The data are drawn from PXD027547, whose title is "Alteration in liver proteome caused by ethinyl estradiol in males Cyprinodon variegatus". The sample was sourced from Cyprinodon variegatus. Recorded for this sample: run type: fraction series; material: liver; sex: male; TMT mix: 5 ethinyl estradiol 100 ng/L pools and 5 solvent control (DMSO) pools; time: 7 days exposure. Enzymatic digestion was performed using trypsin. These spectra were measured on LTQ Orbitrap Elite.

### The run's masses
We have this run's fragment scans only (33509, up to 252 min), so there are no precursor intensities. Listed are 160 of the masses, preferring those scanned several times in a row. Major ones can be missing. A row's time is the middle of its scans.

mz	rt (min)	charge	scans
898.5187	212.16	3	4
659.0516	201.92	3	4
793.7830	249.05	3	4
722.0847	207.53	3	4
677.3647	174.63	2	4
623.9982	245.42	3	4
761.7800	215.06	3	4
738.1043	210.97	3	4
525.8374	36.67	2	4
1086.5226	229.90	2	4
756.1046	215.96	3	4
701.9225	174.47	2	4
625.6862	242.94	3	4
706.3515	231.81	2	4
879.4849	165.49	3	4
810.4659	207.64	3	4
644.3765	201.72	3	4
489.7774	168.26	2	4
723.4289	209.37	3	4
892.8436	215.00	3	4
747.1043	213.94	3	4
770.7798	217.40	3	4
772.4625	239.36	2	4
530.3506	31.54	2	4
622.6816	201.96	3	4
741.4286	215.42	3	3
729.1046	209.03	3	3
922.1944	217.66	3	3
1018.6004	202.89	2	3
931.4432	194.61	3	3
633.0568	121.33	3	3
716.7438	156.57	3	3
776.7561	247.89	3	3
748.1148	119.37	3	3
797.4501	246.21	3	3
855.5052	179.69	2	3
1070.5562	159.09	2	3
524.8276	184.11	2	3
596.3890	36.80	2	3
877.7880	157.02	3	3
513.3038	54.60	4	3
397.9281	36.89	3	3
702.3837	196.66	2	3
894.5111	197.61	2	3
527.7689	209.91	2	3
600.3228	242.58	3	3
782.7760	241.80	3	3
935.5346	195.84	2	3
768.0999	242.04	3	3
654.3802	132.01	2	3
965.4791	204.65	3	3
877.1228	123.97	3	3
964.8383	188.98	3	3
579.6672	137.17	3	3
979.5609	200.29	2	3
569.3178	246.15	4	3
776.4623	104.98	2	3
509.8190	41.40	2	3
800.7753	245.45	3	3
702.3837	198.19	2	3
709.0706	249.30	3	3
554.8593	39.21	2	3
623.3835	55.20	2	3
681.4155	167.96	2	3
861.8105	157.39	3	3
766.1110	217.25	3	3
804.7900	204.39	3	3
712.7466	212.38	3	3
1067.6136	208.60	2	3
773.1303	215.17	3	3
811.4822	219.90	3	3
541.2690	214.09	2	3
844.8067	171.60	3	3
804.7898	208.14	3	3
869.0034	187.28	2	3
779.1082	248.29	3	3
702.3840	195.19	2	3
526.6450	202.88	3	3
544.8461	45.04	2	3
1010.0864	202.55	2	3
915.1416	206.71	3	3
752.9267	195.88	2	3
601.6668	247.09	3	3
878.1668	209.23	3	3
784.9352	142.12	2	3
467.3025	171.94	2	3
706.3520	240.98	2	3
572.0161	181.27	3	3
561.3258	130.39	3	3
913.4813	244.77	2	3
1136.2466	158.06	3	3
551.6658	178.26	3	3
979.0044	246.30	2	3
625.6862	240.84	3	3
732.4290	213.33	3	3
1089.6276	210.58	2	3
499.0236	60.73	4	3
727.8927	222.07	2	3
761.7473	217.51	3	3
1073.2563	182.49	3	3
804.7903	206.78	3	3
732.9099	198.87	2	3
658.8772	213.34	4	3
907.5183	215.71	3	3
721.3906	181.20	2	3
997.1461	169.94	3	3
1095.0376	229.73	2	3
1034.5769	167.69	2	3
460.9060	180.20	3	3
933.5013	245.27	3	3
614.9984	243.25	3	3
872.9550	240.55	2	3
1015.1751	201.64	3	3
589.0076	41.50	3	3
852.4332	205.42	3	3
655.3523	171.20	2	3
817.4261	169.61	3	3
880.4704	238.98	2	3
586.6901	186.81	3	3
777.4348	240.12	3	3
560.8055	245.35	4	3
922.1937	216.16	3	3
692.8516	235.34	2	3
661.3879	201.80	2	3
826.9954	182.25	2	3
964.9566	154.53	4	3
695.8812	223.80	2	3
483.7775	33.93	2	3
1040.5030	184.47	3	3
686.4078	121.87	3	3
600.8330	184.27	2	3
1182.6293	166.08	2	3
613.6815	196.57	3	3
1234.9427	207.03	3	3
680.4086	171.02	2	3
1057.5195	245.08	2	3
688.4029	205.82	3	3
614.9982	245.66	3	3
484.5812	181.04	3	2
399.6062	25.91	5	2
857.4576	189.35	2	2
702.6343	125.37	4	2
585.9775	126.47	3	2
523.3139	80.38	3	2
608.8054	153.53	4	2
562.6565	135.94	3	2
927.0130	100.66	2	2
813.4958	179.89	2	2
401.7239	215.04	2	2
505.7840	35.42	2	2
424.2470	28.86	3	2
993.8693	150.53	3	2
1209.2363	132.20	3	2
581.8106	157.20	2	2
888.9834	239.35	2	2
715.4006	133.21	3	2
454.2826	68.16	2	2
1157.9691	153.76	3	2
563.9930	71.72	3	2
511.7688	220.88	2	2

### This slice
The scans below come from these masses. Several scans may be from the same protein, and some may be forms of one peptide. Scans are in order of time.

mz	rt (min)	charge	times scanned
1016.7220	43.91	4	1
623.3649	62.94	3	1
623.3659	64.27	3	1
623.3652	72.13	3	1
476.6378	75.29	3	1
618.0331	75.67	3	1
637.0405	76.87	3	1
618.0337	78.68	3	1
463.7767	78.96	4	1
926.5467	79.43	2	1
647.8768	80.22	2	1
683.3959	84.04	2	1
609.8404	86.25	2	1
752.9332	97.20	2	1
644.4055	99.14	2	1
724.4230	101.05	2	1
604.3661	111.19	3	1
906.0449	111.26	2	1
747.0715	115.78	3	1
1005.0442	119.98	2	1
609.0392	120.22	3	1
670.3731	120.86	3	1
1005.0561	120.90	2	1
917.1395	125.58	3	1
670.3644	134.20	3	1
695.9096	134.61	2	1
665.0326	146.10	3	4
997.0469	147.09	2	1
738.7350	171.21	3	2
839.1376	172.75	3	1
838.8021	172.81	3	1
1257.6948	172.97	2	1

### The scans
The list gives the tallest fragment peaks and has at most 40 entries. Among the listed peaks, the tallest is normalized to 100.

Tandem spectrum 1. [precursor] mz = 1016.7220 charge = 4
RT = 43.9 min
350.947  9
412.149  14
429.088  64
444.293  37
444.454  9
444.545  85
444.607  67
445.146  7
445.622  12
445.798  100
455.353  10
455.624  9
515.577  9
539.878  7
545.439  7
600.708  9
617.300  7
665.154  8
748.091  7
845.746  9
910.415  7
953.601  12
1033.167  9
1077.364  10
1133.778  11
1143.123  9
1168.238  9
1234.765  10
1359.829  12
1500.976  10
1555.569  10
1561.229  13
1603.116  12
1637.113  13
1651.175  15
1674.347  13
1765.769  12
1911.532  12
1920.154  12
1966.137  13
Potential peptides: no confident match

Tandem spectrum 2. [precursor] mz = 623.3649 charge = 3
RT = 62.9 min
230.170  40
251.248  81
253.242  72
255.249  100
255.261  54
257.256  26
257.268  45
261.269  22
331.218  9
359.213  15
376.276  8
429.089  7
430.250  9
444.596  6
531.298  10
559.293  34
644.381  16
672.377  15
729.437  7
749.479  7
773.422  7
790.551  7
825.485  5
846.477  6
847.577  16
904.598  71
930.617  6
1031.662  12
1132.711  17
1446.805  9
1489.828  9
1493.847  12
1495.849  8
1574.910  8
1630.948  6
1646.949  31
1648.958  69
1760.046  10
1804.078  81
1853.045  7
Potential peptides:
- [+229.1629]-EAEITTM[+15.9949]GGK[+229.1629]K[+229.1629]: 0.90
Protein: Fatty acid-binding protein, liver-type (A0A3Q2GN34)
Matched peaks: tag ion at 230.170, a1 at 331.218, b1 at 359.213, y1 at 376.276, b2 at 430.250, a3 at 531.298, b3 at 559.293, a4 at 644.381, b4 at 672.377, b5 at 773.422, y3 at 790.551, y4 at 847.577, y5-CH4SO at 930.617, y6-CH4SO at 1031.662, y7-CH4SO at 1132.711

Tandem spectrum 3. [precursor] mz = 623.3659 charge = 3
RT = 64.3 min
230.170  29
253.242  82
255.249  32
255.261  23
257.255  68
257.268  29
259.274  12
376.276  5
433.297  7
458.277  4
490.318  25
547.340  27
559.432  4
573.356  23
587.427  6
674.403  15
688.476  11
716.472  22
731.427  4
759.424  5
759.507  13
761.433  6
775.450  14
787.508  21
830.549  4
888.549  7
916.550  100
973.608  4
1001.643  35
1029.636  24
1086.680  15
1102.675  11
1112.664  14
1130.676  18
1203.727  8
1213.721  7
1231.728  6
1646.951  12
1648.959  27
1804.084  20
Potential peptides:
- [+229.1629]-K[+229.1629]EAEITTM[+15.9949]GGK[+229.1629]: 0.99
Protein: Fatty acid-binding protein, liver-type (A0A3Q2GN34)
Matched peaks: tag ion at 230.170, y1 at 376.276, y2 at 433.297, y3 at 490.318, a1 at 559.432, y4-CH4SO at 573.356, b1 at 587.427, y5-CH4SO at 674.403, a2 at 688.476, b2 at 716.472, a3 at 759.507, y6-CH4SO at 775.450, b3 at 787.508, a4 at 888.549, b4 at 916.550, a5 at 1001.643, b5 at 1029.636, b6-H2O at 1112.664, b6 at 1130.676, a7 at 1203.727, b7-H2O at 1213.721, b7 at 1231.728

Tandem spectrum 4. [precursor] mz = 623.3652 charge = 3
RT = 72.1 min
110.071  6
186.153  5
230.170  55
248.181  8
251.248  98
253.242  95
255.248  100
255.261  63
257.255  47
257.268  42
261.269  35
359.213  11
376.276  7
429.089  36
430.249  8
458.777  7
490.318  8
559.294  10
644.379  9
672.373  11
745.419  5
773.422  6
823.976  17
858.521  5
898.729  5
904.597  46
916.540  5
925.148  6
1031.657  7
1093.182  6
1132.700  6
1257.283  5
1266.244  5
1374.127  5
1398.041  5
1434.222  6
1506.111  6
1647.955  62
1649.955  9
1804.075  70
The same precursor as scan 2, but 9 min later. Recurring here: that scan's b1, b2, b3, b4, b5 and y1.
Potential peptides:
- [+229.1629]-EAEITTM[+15.9949]GGK[+229.1629]K[+229.1629]: 0.90
Protein: Fatty acid-binding protein, liver-type (A0A3Q2GN34)
Matched peaks: tag ion at 230.170, b1 at 359.213, y1 at 376.276, b2 at 430.249, b3 at 559.294, a4 at 644.379, b4 at 672.373, b5 at 773.422, y6-CH4SO at 1031.657

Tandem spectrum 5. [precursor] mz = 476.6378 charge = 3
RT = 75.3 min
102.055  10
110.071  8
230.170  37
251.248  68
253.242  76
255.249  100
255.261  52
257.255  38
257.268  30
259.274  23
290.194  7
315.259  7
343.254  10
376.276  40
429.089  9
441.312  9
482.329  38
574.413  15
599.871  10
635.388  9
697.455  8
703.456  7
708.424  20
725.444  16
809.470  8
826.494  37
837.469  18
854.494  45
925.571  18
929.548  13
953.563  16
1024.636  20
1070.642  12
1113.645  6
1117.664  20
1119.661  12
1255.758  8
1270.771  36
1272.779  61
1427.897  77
Potential peptides:
- [+229.1629]-LRPEEVVK[+229.1629]: 0.99
Protein: Calpastatin (A0A3Q2DAA0)
Matched peaks: immonium E at 102.055, tag ion at 230.170, b3-NH3 2+ at 290.194, a1 at 315.259, b1 at 343.254, y1 at 376.276, b2-NH3 at 482.329, y3 at 574.413, a4 at 697.455, y4 at 703.456, b4-NH3 at 708.424, b4 at 725.444, a5 at 826.494, b5-NH3 at 837.469, b5 at 854.494, a6 at 925.571, y6 at 929.548, b6 at 953.563, parent at 1427.897

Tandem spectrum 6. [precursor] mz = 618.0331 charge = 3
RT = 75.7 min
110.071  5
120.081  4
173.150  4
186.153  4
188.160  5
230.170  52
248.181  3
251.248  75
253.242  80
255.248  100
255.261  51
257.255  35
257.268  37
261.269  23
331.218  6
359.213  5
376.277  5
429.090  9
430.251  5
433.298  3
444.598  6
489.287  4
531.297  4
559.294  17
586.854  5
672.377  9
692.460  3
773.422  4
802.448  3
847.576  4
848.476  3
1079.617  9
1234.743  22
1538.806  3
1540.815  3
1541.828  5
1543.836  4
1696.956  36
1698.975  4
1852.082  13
Relative to scan 2, the neutral mass is about 16.00 Da lighter. The peaks in common include scan 2's b1, b2, b3, b4, b5, y1 and y4.
Potential peptides:
- [+229.1629]-EAEITTMGGK[+229.1629]K[+229.1629]: 0.90
Protein: Fatty acid-binding protein, liver-type (A0A3Q2GN34)
Matched peaks: tag ion at 230.170, a1 at 331.218, b1 at 359.213, y1 at 376.277, b2 at 430.251, a3 at 531.297, b3 at 559.294, b4 at 672.377, b5 at 773.422, y4 at 847.576, parent at 1852.082

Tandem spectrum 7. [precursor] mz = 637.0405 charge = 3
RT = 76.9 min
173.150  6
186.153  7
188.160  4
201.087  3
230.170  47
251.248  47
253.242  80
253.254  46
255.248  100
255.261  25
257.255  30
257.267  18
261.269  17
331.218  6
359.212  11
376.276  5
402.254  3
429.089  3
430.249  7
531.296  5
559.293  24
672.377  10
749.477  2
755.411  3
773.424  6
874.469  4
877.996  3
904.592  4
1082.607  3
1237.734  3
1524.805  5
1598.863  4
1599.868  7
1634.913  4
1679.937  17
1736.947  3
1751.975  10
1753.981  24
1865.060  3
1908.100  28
Potential peptides:
- [+229.1629]-EAEITTM[+57.0215]GGK[+229.1629]K[+229.1629]: 0.35
Protein: Fatty acid-binding protein, liver-type (A0A3Q2GN34), if the peptide is right
Matched peaks: tag ion at 230.170, a1 at 331.218, b1 at 359.212, y1 at 376.276, a2 at 402.254, b2 at 430.249, a3 at 531.296, b3 at 559.293, b4 at 672.377, b5-H2O at 755.411, b5 at 773.424, b6 at 874.469, y7 at 1237.734

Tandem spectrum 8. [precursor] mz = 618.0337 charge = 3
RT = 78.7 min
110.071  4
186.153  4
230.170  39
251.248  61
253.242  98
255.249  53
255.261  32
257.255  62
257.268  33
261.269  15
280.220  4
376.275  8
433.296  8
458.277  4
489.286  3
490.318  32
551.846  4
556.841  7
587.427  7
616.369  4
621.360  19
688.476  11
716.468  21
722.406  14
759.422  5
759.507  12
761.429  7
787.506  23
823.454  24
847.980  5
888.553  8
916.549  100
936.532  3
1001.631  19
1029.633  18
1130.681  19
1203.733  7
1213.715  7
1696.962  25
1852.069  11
Compared with scan 3, this peptide measures about 16.00 Da lighter. Shared peaks include scan 3's b2, b3, b4, b5, b6, y1, y2 and y3.
Potential peptides:
- [+229.1629]-K[+229.1629]EAEITTMGGK[+229.1629]: 0.99
Protein: Fatty acid-binding protein, liver-type (A0A3Q2GN34)
Matched peaks: tag ion at 230.170, y1 at 376.275, y2 at 433.296, y3 at 490.318, b6-H2O 2+ at 556.841, b1 at 587.427, b7 2+ at 616.369, y4 at 621.360, a2 at 688.476, b2 at 716.468, y5 at 722.406, a3 at 759.507, b3 at 787.506, y6 at 823.454, a4 at 888.553, b4 at 916.549, y7 at 936.532, b5 at 1029.633, b6 at 1130.681, b7-H2O at 1213.715, parent at 1852.069

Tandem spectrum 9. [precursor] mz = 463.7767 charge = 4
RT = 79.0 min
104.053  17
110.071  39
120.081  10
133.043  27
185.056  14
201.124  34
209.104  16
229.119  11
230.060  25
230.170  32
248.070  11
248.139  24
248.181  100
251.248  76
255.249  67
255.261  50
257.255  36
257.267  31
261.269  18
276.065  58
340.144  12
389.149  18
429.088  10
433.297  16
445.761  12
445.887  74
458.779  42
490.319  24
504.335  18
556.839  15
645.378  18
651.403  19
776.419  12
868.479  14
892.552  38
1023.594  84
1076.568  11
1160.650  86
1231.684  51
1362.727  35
Potential peptides:
- [+229.1629]-K[+229.1629]EAEITTMGGK[+229.1629]: 0.60
Protein: Fatty acid-binding protein, liver-type (A0A3Q2GN34), if the peptide is right
Matched peaks: immonium M at 104.053, tag ion at 230.170, y2 at 433.297, b4 2+ at 458.779, y3 at 490.319, b6-H2O 2+ at 556.839

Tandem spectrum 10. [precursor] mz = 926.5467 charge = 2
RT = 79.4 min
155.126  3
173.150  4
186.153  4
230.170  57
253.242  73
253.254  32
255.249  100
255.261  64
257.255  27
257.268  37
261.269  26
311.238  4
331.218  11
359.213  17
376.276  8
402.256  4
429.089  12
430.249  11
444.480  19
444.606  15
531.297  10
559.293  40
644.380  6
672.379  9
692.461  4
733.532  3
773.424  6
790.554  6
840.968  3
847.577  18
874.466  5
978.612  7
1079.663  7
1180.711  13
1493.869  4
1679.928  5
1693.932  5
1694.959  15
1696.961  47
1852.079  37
The same neutral mass as scan 6, in a different charge state, but 4 min later. Shared peaks include scan 6's b1, b2, b3, b4, b5, y1 and y4.
Potential peptides:
- [+229.1629]-EAEITTMGGK[+229.1629]K[+229.1629]: 0.99
Protein: Fatty acid-binding protein, liver-type (A0A3Q2GN34)
Matched peaks: tag ion at 230.170, a1 at 331.218, b1 at 359.213, y1 at 376.276, a2 at 402.256, b2 at 430.249, a3 at 531.297, b3 at 559.293, a4 at 644.380, b4 at 672.379, y2 at 733.532, b5 at 773.424, y3 at 790.554, y4 at 847.577, b6 at 874.466, y5 at 978.612, y6 at 1079.663, y7 at 1180.711, y10 at 1493.869, parent at 1852.079

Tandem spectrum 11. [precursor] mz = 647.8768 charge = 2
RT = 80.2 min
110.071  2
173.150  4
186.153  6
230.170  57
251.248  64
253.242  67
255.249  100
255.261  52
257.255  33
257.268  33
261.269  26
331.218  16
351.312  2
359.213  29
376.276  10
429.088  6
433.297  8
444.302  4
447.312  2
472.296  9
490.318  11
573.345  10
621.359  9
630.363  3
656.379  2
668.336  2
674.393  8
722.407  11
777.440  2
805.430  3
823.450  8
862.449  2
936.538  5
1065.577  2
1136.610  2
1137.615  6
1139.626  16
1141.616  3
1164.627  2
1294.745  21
Relative to scan 10, this peptide measures about 557.34 Da lighter. Recurring here: that scan's b1 and y1. Moved by the same mass: that scan's y10 to 936.538 (y7 here).
Potential peptides:
- [+229.1629]-EITTMGGK[+229.1629]: 0.99
Protein: Fatty acid-binding protein, liver-type (A0A3Q2GN34)
Matched peaks: tag ion at 230.170, a1 at 331.218, b1 at 359.213, y1 at 376.276, y2 at 433.297, a2 at 444.302, b2 at 472.296, y3 at 490.318, b3 at 573.345, y4 at 621.359, b4-H2O at 656.379, b4 at 674.393, y5 at 722.407, a5 at 777.440, b5 at 805.430, y6 at 823.450, b6 at 862.449, y7 at 936.538, parent at 1294.745

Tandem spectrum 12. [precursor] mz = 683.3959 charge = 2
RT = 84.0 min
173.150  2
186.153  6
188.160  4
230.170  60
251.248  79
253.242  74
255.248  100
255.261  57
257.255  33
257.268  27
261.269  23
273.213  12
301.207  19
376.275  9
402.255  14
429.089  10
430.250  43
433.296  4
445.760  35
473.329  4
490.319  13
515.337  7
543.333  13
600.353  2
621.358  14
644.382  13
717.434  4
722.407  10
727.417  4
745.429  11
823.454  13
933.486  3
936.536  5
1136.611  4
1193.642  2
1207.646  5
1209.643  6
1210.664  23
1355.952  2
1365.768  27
Compared with scan 11, the neutral mass is about 71.04 Da heavier. Shared peaks include scan 11's y1, y2, y3, y4, y5, y6 and y7. Shifted by that mass: that scan's b1 to 430.250 (b2 here), b2 to 543.333 (b3 here), b3 to 644.382 (b4 here), b4 to 745.429 (b5 here), b6 to 933.486 (b7 here).
Potential peptides:
- [+229.1629]-AEITTMGGK[+229.1629]: 0.99
Protein: Fatty acid-binding protein, liver-type (A0A3Q2GN34)
Matched peaks: tag ion at 230.170, a1 at 273.213, b1 at 301.207, y1 at 376.275, a2 at 402.255, b2 at 430.250, y2 at 433.296, y3 at 490.319, a3 at 515.337, b3 at 543.333, y4 at 621.358, b4 at 644.382, a5 at 717.434, y5 at 722.407, b5-H2O at 727.417, b5 at 745.429, y6 at 823.454, b7 at 933.486, y7 at 936.536

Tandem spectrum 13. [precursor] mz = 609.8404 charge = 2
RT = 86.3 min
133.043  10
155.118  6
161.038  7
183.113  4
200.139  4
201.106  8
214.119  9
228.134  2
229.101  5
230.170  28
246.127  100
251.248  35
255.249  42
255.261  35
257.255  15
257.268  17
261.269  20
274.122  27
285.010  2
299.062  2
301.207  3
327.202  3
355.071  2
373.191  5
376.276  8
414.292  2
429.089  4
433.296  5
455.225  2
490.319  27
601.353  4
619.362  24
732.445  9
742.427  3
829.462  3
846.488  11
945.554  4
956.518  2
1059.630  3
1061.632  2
Potential peptides:
- C[+57.0215]IVNLEGGK[+229.1629]: 0.99
Protein: Fatty acid-binding protein, liver-type (A0A3Q2GN34)
Matched peaks: a1 at 133.043, NL-CO internal at 200.139, VN internal at 214.119, NL internal at 228.134, tag ion at 230.170, a2 at 246.127, b2 at 274.122, IVN internal at 327.202, b3 at 373.191, y1 at 376.276, y2 at 433.296, y3 at 490.319, y4-H2O at 601.353, y4 at 619.362, y5 at 732.445, y6-NH3 at 829.462, y6 at 846.488, y7 at 945.554

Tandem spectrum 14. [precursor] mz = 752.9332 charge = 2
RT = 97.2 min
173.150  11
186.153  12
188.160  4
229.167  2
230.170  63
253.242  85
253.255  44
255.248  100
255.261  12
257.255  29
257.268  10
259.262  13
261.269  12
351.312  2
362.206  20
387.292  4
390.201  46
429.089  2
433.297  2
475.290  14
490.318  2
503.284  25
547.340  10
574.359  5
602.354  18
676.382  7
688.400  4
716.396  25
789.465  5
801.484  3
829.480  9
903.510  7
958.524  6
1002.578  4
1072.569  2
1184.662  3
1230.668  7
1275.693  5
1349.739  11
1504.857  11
Potential peptides: not identified

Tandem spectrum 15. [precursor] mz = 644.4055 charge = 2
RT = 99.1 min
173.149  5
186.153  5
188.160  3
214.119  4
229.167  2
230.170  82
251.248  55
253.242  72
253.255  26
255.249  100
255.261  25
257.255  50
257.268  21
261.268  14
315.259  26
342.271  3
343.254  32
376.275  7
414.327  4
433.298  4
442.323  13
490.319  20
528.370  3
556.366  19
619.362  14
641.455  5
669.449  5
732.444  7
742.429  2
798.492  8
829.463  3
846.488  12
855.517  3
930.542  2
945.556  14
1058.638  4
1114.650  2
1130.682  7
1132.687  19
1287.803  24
Compared with scan 13, this peptide measures about 69.13 Da heavier. Recurring here: that scan's y1, y2, y3, y4, y5, y6 and y7. Shifted by that mass: scan 13's b2 to 343.254 (b1 here), b3 to 442.323 (b2 here).
Potential peptides:
- [+229.1629]-IVNLEGGK[+229.1629]: 0.99
Protein: Fatty acid-binding protein, liver-type (A0A3Q2GN34)
Matched peaks: tag ion at 230.170, a1 at 315.259, b1 at 343.254, y1 at 376.275, a2 at 414.327, y2 at 433.298, b2 at 442.323, y3 at 490.319, a3 at 528.370, b3 at 556.366, y4 at 619.362, a4 at 641.455, b4 at 669.449, y5 at 732.444, b5 at 798.492, y6-NH3 at 829.463, y6 at 846.488, b6 at 855.517, y7 at 945.556, parent at 1287.803

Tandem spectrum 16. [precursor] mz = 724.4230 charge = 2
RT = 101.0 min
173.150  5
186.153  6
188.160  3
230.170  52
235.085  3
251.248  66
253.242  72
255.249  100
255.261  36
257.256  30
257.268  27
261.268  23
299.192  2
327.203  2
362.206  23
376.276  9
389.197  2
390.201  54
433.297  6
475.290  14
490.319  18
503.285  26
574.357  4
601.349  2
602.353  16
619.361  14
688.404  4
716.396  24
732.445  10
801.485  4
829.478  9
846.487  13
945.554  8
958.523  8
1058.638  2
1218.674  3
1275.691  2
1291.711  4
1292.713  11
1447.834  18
Compared with scan 13, this peptide measures about 229.17 Da heavier. The peaks in common include that scan's y1, y2, y3, y4, y5, y6 and y7. Shifted by that mass: scan 13's b2 to 503.285, b3 to 602.353.
Potential peptides:
- [+229.1629]-C[+57.0215]IVNLEGGK[+229.1629]: 0.99
Protein: Fatty acid-binding protein, liver-type (A0A3Q2GN34)
Matched peaks: tag ion at 230.170, IVN internal at 327.203, a1 at 362.206, y1 at 376.276, b1 at 390.201, y2 at 433.297, a2 at 475.290, y3 at 490.319, b2 at 503.285, a3 at 574.357, y4-H2O at 601.349, b3 at 602.353, y4 at 619.361, a4 at 688.404, b4 at 716.396, y5 at 732.445, a5 at 801.485, b5 at 829.478, y6 at 846.487, y7 at 945.554, b6 at 958.523, y8 at 1058.638, parent at 1447.834

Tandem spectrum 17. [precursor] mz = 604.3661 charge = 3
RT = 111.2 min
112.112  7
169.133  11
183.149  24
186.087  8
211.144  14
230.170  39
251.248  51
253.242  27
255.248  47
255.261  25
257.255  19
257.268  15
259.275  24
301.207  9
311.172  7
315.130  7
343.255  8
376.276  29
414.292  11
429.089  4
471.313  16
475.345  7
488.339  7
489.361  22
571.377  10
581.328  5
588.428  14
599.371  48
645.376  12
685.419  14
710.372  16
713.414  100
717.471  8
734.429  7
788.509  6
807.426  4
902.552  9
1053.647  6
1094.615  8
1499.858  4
Potential peptides:
- [+229.1629]-ALGQNPVNAEVLK[+229.1629]: 0.99
Protein: EF-hand domain-containing protein (A0A3Q2DI71)
Matched peaks: tag ion at 230.170, b1 at 301.207, NPV internal at 311.172, NAE internal at 315.130, y1 at 376.276, b2 at 414.292, b3 at 471.313, y2 at 489.361, a4 at 571.377, y3 at 588.428, b4 at 599.371, a5 at 685.419, b5 at 713.414, y4 at 717.471, y5 at 788.509, y6 at 902.552, b9 at 1094.615

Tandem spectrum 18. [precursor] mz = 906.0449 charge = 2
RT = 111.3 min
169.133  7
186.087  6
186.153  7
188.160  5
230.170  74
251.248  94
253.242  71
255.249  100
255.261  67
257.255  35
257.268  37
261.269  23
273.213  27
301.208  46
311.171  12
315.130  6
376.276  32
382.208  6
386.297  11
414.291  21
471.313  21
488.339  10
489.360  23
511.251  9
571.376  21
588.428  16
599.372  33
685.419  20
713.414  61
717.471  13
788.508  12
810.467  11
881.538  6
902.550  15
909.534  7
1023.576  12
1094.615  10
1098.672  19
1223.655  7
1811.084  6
The same neutral mass as scan 17, in a different charge state and at about the same time. Shared peaks include scan 17's b5, b9, y1, y2, y3, y4, y5 and y6.
Potential peptides:
- [+229.1629]-ALGQNPVNAEVLK[+229.1629]: 0.99
Protein: EF-hand domain-containing protein (A0A3Q2DI71)
Matched peaks: tag ion at 230.170, a1 at 273.213, b1 at 301.208, NPV internal at 311.171, NAE internal at 315.130, y1 at 376.276, PVNA internal at 382.208, a2 at 386.297, b2 at 414.291, b3 at 471.313, y2 at 489.360, PVNAE internal at 511.251, a4 at 571.376, y3 at 588.428, b4 at 599.372, a5 at 685.419, b5 at 713.414, y4 at 717.471, y5 at 788.508, b6 at 810.467, a7 at 881.538, y6 at 902.550, b7 at 909.534, b8 at 1023.576, b9 at 1094.615, y8 at 1098.672, b10 at 1223.655, parent at 1811.084

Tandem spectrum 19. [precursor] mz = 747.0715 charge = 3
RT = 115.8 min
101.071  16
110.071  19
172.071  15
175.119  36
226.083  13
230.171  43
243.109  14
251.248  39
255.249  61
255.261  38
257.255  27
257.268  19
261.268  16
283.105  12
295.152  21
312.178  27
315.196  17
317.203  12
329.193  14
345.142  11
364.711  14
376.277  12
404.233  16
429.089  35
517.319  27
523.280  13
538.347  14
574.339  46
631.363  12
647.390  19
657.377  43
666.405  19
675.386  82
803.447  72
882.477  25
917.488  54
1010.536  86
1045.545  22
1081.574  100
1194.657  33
Potential peptides:
- [+229.1629]-SSLGTAGNQLAGASEQLLHR: 0.99
Protein: Perilipin (A0A3Q2DS47)
Matched peaks: immonium Q at 101.071, immonium H at 110.071, GN internal at 172.071, y1 at 175.119, tag ion at 230.171, NQ internal at 243.109, y2-NH3 at 295.152, y2 at 312.178, b1 at 317.203, SEQ internal at 345.142, b2 at 404.233, b3 at 517.319, y4 at 538.347, b4 at 574.339, a5 at 647.390, b5-H2O at 657.377, y5 at 666.405, b5 at 675.386, b7 at 803.447, y7 at 882.477, b8 at 917.488, y9 at 1010.536, b9 at 1045.545, y10 at 1081.574, y11 at 1194.657

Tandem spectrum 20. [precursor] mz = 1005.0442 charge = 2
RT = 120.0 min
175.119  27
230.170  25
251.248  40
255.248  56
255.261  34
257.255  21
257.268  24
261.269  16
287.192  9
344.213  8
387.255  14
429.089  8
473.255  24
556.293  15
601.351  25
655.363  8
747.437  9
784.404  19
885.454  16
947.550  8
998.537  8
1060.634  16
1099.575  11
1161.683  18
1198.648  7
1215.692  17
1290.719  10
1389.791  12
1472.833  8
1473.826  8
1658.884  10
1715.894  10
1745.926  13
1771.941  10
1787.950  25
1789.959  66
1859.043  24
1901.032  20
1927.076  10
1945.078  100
Potential peptides:
- [+229.1629]-GGEM[+15.9949]VETLTVGSTTLIR: 0.99
Protein: Fatty acid-binding protein, liver-type (A0A3Q2GN34)
Matched peaks: y1 at 175.119, tag ion at 230.170, b1 at 287.192, b2 at 344.213, b3 at 473.255, b4-CH4SO at 556.293, b5-CH4SO at 655.363, y7 at 747.437, b6-CH4SO at 784.404, b7-CH4SO at 885.454, y9 at 947.550, b8-CH4SO at 998.537, y10 at 1060.634, b9-CH4SO at 1099.575, y11 at 1161.683, b10-CH4SO at 1198.648, y12 at 1290.719, y13 at 1389.791, y14-CH4SO at 1472.833, y14-CH4SO isotope at 1473.826, y16-CH4SO at 1658.884

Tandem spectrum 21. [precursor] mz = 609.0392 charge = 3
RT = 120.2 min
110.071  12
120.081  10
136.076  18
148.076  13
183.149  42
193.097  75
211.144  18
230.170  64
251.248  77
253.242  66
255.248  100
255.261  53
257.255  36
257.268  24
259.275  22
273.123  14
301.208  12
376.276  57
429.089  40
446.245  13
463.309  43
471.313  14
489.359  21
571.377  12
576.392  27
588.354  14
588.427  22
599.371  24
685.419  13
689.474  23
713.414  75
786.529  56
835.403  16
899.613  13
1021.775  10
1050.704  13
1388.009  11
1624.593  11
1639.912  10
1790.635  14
Potential peptides:
- [+229.1629]-ALGQNPINAEVLK[+229.1629]: 0.99
Protein: a variant or close relative of EF-hand domain-containing protein (A0A3Q2DI71)
Matched peaks: tag ion at 230.170, b1 at 301.208, y1 at 376.276, b3 at 471.313, y2 at 489.359, a4 at 571.377, y3 at 588.427, b4 at 599.371, a5 at 685.419, b5 at 713.414

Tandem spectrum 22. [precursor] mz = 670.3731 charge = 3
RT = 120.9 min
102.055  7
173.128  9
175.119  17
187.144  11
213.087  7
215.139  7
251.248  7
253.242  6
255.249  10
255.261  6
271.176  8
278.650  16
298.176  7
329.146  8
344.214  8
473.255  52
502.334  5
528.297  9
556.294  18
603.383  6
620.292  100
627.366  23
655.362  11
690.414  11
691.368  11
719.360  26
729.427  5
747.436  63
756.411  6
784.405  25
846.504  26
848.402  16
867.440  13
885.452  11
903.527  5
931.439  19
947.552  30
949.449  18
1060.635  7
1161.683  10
The same neutral mass as scan 20, at another charge. The peaks in common include scan 20's b2, b3, y1, y7, y9, y10 and y11.
Potential peptides:
- [+229.1629]-GGEM[+15.9949]VETLTVGSTTLIR: 0.90
Protein: Fatty acid-binding protein, liver-type (A0A3Q2GN34)
Matched peaks: immonium E at 102.055, y1 at 175.119, TL-CO internal at 187.144, TL internal at 215.139, y2-NH3 at 271.176, b2 at 344.214, b3 at 473.255, y4 at 502.334, b4-CH4SO at 556.294, y5 at 603.383, b4 at 620.292, b5-CH4SO at 655.362, y6 at 690.414, a5 at 691.368, b5 at 719.360, y7-H2O at 729.427, y7 at 747.436, b6-CH4SO at 784.405, y8 at 846.504, b6 at 848.402, b7-CH4SO at 885.452, b7-H2O at 931.439, y9 at 947.552, b7 at 949.449, y10 at 1060.635, y11 at 1161.683

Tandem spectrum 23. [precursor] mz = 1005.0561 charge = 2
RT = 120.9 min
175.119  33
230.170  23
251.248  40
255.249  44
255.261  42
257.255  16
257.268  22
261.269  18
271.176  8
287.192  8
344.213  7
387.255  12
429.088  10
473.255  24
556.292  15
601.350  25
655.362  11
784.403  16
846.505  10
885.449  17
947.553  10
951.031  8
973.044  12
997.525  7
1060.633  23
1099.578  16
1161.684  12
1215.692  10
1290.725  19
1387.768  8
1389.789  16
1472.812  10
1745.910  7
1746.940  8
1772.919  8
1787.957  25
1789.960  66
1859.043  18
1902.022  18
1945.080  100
Same neutral mass as scan 22, in a different charge state and at about the same time. Shared peaks include scan 22's b2, b3, y1, y8, y9, y10 and y11.
Potential peptides:
- [+229.1629]-GGEM[+15.9949]VETLTVGSTTLIR: 0.90
Protein: Fatty acid-binding protein, liver-type (A0A3Q2GN34)
Matched peaks: y1 at 175.119, tag ion at 230.170, y2-NH3 at 271.176, b1 at 287.192, b2 at 344.213, b3 at 473.255, b4-CH4SO at 556.292, b5-CH4SO at 655.362, b6-CH4SO at 784.403, y8 at 846.505, b7-CH4SO at 885.449, y9 at 947.553, parent-CH4SO 2+ at 973.044, y10 at 1060.633, b9-CH4SO at 1099.578, y11 at 1161.684, y12 at 1290.725, y13 at 1389.789

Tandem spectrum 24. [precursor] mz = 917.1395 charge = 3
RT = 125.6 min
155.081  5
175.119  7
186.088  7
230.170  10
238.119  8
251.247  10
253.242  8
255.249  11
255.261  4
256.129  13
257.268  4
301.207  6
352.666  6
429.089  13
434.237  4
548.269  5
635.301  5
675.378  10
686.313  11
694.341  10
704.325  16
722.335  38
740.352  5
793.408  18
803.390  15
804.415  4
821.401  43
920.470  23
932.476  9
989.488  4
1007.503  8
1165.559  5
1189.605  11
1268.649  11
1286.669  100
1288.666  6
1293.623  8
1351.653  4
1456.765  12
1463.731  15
Potential peptides:
- [+229.1629]-ASC[+57.0215]SSVVSSAQGLPGTVQEQLTSAR: 0.99
Protein: Perilipin (A0A3Q2DS47)
Matched peaks: PG internal at 155.081, y1 at 175.119, QG internal at 186.088, tag ion at 230.170, PGT-H2O internal at 238.119, PGT internal at 256.129, b1 at 301.207, y4 at 434.237, b3 at 548.269, b4 at 635.301, y6 at 675.378, a5 at 694.341, b5-H2O at 704.325, b5 at 722.335, a6 at 793.408, b6-H2O at 803.390, y7 at 804.415, b6 at 821.401, b7 at 920.470, y8 at 932.476, b8-H2O at 989.488, b8 at 1007.503, b10 at 1165.559, y11 at 1189.605, y12-H2O at 1268.649, y12 at 1286.669, b11 at 1293.623, y14 at 1456.765, b13 at 1463.731

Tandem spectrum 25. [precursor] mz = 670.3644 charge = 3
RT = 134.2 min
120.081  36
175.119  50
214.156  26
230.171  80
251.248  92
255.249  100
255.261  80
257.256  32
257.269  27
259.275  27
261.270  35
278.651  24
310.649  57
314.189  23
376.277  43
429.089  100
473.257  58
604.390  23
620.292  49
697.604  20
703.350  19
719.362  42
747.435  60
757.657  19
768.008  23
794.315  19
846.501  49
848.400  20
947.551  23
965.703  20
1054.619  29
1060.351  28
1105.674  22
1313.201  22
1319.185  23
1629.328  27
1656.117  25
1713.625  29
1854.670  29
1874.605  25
Same neutral mass as scan 20, in a different charge state, but 14 min later. The peaks in common include that scan's b3, y1, y7 and y9.
Potential peptides:
- [+229.1629]-GGEM[+15.9949]VETLTVGSTTLIR: 0.99
Protein: Fatty acid-binding protein, liver-type (A0A3Q2GN34)
Matched peaks: y1 at 175.119, tag ion at 230.171, b3 at 473.257, b4 at 620.292, b5 at 719.362, y7 at 747.435, y8 at 846.501, b6 at 848.400, y9 at 947.551

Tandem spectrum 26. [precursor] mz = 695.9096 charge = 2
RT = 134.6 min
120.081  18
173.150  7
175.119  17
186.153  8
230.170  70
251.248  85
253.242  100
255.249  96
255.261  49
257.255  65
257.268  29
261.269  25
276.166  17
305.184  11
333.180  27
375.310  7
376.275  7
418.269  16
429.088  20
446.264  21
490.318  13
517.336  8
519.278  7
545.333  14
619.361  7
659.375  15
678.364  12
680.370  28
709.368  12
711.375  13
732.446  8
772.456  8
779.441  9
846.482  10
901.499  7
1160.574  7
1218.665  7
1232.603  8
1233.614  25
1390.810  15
Against scan 16, the neutral mass is about 57.03 Da lighter. Recurring here: that scan's y1, y3, y4, y5 and y6. Shifted by that mass: scan 16's b1 to 333.180, b2 to 446.264, b3 to 545.333, b4 to 659.375, b5 to 772.456.
Potential peptides:
- [+229.1629]-CIVNLEGGK[+229.1629]: 0.99
Protein: Fatty acid-binding protein, liver-type (A0A3Q2GN34)
Matched peaks: tag ion at 230.170, a1 at 305.184, b1 at 333.180, y1 at 376.275, a2 at 418.269, b2 at 446.264, y3 at 490.318, a3 at 517.336, b3 at 545.333, y4 at 619.361, b4 at 659.375, y5 at 732.446, b5 at 772.456, y6 at 846.482, b6 at 901.499, parent at 1390.810

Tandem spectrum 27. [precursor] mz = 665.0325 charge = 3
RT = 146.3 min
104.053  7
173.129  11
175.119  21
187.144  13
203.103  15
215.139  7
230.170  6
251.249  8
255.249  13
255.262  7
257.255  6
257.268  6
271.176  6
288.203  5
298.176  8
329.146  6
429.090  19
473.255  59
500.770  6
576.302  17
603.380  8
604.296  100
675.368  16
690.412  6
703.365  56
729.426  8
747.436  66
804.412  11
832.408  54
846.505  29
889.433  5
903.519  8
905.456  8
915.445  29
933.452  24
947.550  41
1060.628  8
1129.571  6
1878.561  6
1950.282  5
Relative to scan 25, the neutral mass is about 16.00 Da lighter. Shared peaks include that scan's b3, y1, y7, y8 and y9. Moved by the same mass: that scan's b4 to 604.296, b5 to 703.365, b6 to 832.408.
Potential peptides:
- [+229.1629]-GGEMVETLTVGSTTLIR: 0.99
Protein: Fatty acid-binding protein, liver-type (A0A3Q2GN34)
Matched peaks: immonium M at 104.053, y1 at 175.119, TL-CO internal at 187.144, TT internal at 203.103, TL internal at 215.139, tag ion at 230.170, y2-NH3 at 271.176, y2 at 288.203, b3 at 473.255, a4 at 576.302, y5 at 603.380, b4 at 604.296, a5 at 675.368, y6 at 690.412, b5 at 703.365, y7-H2O at 729.426, y7 at 747.436, a6 at 804.412, b6 at 832.408, y8 at 846.505, a7 at 905.456, b7-H2O at 915.445, b7 at 933.452, y9 at 947.550, y10 at 1060.628, b9-H2O at 1129.571

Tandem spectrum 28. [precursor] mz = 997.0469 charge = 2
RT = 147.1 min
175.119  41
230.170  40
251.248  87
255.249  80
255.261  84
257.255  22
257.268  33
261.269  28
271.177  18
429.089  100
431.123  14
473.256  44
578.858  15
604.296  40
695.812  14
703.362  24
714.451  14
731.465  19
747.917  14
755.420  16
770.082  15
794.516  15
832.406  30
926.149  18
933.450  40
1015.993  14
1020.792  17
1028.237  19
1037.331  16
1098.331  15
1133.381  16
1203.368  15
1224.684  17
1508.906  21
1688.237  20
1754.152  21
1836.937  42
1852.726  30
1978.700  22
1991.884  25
Same neutral mass as scan 27, at another charge. The peaks in common include that scan's b3, b4, b5, b6, b7 and y1.
Potential peptides:
- [+229.1629]-GGEMVETLTVGSTTLIR: 0.90
Protein: Fatty acid-binding protein, liver-type (A0A3Q2GN34)
Matched peaks: y1 at 175.119, tag ion at 230.170, y2-NH3 at 271.177, b3 at 473.256, b4 at 604.296, b5 at 703.362, b6 at 832.406, b7 at 933.450

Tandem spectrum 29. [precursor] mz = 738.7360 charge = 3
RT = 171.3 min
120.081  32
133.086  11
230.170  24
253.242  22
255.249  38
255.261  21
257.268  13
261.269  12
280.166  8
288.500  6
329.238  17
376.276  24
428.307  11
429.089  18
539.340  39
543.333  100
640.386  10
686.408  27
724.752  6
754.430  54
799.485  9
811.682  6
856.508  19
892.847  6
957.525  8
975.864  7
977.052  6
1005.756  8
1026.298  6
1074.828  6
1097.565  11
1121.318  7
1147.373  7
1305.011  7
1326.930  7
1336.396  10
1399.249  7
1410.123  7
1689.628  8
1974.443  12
Potential peptides:
- [+229.1629]-VVDPNLDDNFGLFYK[+229.1629]: 0.99
Protein: Scavenger receptor class B, member 2c (A0A3Q2CKP0)
Matched peaks: immonium F at 120.081, tag ion at 230.170, b1 at 329.238, y1 at 376.276, b2 at 428.307, y2 at 539.340, b3 at 543.333, b4 at 640.386, y3 at 686.408, b5 at 754.430, y4 at 799.485, y5 at 856.508, b8 at 1097.565

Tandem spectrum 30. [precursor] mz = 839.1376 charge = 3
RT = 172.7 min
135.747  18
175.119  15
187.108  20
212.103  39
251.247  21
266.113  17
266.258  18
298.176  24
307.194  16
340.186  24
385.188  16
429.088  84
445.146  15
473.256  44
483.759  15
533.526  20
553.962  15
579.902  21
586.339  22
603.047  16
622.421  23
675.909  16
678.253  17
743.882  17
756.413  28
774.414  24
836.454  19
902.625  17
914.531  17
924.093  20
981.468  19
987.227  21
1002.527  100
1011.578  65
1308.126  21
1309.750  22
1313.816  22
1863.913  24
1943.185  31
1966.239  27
Potential peptides:
- [+229.1629]-QDLSTLDVSTLTPLSPEIISR via the M+1 peak: 0.90
Protein: protein-synthesizing GTPase (A0A3Q2FYI5)
Matched peaks: y1 at 175.119, PLS internal at 298.176, PEI internal at 340.186, b2 at 473.256, b3 at 586.339, b5-H2O at 756.413, b5 at 774.414, y8 at 914.531, b7 at 1002.527, y9 at 1011.578

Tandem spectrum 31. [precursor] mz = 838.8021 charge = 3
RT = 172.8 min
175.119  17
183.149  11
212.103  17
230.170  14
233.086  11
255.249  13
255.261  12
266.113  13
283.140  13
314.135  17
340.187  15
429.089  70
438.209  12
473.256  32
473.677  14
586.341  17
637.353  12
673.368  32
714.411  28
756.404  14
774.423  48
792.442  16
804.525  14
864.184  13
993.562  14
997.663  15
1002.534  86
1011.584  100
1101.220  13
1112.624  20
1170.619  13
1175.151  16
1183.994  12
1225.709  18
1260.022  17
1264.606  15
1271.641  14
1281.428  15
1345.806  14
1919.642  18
Potential peptides:
- [+229.1629]-QDLSTLDVSTLTPLSPEIISR: 0.99
Protein: protein-synthesizing GTPase (A0A3Q2FYI5)
Matched peaks: y1 at 175.119, tag ion at 230.170, SPE internal at 314.135, PEI internal at 340.187, b2 at 473.256, b3 at 586.341, PLSPEI internal at 637.353, b4 at 673.368, y6 at 714.411, b5-H2O at 756.404, b5 at 774.423, y9-H2O at 993.562, b7 at 1002.534, y9 at 1011.584, y10 at 1112.624, b9-H2O at 1170.619, y11 at 1225.709

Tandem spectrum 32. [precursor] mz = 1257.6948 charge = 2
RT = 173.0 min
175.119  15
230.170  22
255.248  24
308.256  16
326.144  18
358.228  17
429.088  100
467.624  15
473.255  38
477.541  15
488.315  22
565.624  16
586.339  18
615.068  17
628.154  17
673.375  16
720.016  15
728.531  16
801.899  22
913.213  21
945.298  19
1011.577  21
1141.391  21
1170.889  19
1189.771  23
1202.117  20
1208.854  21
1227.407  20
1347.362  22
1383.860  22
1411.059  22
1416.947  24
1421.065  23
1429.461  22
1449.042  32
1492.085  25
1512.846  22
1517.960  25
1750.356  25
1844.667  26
The same neutral mass as scan 31, at another charge and at about the same time. The peaks in common include scan 31's b2, b3, b4, y1 and y9.
Potential peptides:
- [+229.1629]-QDLSTLDVSTLTPLSPEIISR: 0.90
Protein: protein-synthesizing GTPase (A0A3Q2FYI5)
Matched peaks: y1 at 175.119, tag ion at 230.170, b1 at 358.228, b2 at 473.255, y4 at 488.315, b3 at 586.339, b4 at 673.375, y9 at 1011.577, y14 at 1512.846

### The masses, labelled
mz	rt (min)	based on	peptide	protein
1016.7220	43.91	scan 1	unlabelled	-
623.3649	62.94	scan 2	[+229.1629]-EAEITTM[+15.9949]GGK[+229.1629]K[+229.1629]	Fatty acid-binding protein, liver-type (A0A3Q2GN34)
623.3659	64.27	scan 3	[+229.1629]-K[+229.1629]EAEITTM[+15.9949]GGK[+229.1629]	Fatty acid-binding protein, liver-type (A0A3Q2GN34)
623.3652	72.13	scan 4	[+229.1629]-EAEITTM[+15.9949]GGK[+229.1629]K[+229.1629]	Fatty acid-binding protein, liver-type (A0A3Q2GN34)
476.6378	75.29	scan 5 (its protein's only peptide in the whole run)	[+229.1629]-LRPEEVVK[+229.1629]	Calpastatin (A0A3Q2DAA0) (rests on one peptide)
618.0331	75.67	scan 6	[+229.1629]-EAEITTMGGK[+229.1629]K[+229.1629]	Fatty acid-binding protein, liver-type (A0A3Q2GN34)
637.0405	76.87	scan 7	[+229.1629]-EAEITTM[+57.0215]GGK[+229.1629]K[+229.1629] (only a guess)	Fatty acid-binding protein, liver-type (A0A3Q2GN34), if the peptide is right
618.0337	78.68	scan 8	[+229.1629]-K[+229.1629]EAEITTMGGK[+229.1629]	Fatty acid-binding protein, liver-type (A0A3Q2GN34)
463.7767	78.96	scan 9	[+229.1629]-K[+229.1629]EAEITTMGGK[+229.1629] (uncertain)	Fatty acid-binding protein, liver-type (A0A3Q2GN34), if the peptide is right
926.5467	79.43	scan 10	[+229.1629]-EAEITTMGGK[+229.1629]K[+229.1629]	Fatty acid-binding protein, liver-type (A0A3Q2GN34)
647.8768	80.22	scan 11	[+229.1629]-EITTMGGK[+229.1629]	Fatty acid-binding protein, liver-type (A0A3Q2GN34)
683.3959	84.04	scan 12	[+229.1629]-AEITTMGGK[+229.1629]	Fatty acid-binding protein, liver-type (A0A3Q2GN34)
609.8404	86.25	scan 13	C[+57.0215]IVNLEGGK[+229.1629]	Fatty acid-binding protein, liver-type (A0A3Q2GN34)
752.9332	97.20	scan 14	unlabelled	-
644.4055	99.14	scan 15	[+229.1629]-IVNLEGGK[+229.1629]	Fatty acid-binding protein, liver-type (A0A3Q2GN34)
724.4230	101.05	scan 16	[+229.1629]-C[+57.0215]IVNLEGGK[+229.1629]	Fatty acid-binding protein, liver-type (A0A3Q2GN34)
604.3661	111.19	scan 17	[+229.1629]-ALGQNPVNAEVLK[+229.1629]	EF-hand domain-containing protein (A0A3Q2DI71)
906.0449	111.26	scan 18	[+229.1629]-ALGQNPVNAEVLK[+229.1629]	EF-hand domain-containing protein (A0A3Q2DI71)
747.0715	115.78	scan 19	[+229.1629]-SSLGTAGNQLAGASEQLLHR	Perilipin (A0A3Q2DS47)
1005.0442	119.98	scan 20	[+229.1629]-GGEM[+15.9949]VETLTVGSTTLIR	Fatty acid-binding protein, liver-type (A0A3Q2GN34)
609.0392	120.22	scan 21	[+229.1629]-ALGQNPINAEVLK[+229.1629]	a variant or close relative of EF-hand domain-containing protein (A0A3Q2DI71)
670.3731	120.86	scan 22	[+229.1629]-GGEM[+15.9949]VETLTVGSTTLIR	Fatty acid-binding protein, liver-type (A0A3Q2GN34)
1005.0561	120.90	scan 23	[+229.1629]-GGEM[+15.9949]VETLTVGSTTLIR	Fatty acid-binding protein, liver-type (A0A3Q2GN34)
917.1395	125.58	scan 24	[+229.1629]-ASC[+57.0215]SSVVSSAQGLPGTVQEQLTSAR	Perilipin (A0A3Q2DS47)
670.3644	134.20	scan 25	[+229.1629]-GGEM[+15.9949]VETLTVGSTTLIR	Fatty acid-binding protein, liver-type (A0A3Q2GN34)
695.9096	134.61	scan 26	[+229.1629]-CIVNLEGGK[+229.1629]	Fatty acid-binding protein, liver-type (A0A3Q2GN34)
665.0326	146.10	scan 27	[+229.1629]-GGEMVETLTVGSTTLIR	Fatty acid-binding protein, liver-type (A0A3Q2GN34)
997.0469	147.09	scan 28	[+229.1629]-GGEMVETLTVGSTTLIR	Fatty acid-binding protein, liver-type (A0A3Q2GN34)
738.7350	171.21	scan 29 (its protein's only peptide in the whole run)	[+229.1629]-VVDPNLDDNFGLFYK[+229.1629]	Scavenger receptor class B, member 2c (A0A3Q2CKP0) (rests on one peptide)
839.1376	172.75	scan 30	[+229.1629]-QDLSTLDVSTLTPLSPEIISR via the M+1 peak	protein-synthesizing GTPase (A0A3Q2FYI5)
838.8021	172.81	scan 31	[+229.1629]-QDLSTLDVSTLTPLSPEIISR	protein-synthesizing GTPase (A0A3Q2FYI5)
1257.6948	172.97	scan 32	[+229.1629]-QDLSTLDVSTLTPLSPEIISR	protein-synthesizing GTPase (A0A3Q2FYI5)

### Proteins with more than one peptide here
- Scans 2, 3, 4, 6, 8, 10, 11, 12, 13, 15, 16, 20, 22, 23, 25, 26, 27 and 28: 7 peptides of Fatty acid-binding protein, liver-type (A0A3Q2GN34). These scans cover residues 67-78, 81-89 and 105-121 of its 126 residues. Scans 7 and 9 may belong here too.
- Scans 17, 18 and 21: 2 peptides of EF-hand domain-containing protein (A0A3Q2DI71) or of its close relatives.
- Scans 19 and 24: 2 peptides of Perilipin (A0A3Q2DS47). These scans cover residues 262-281 and 326-350 of its 426 residues.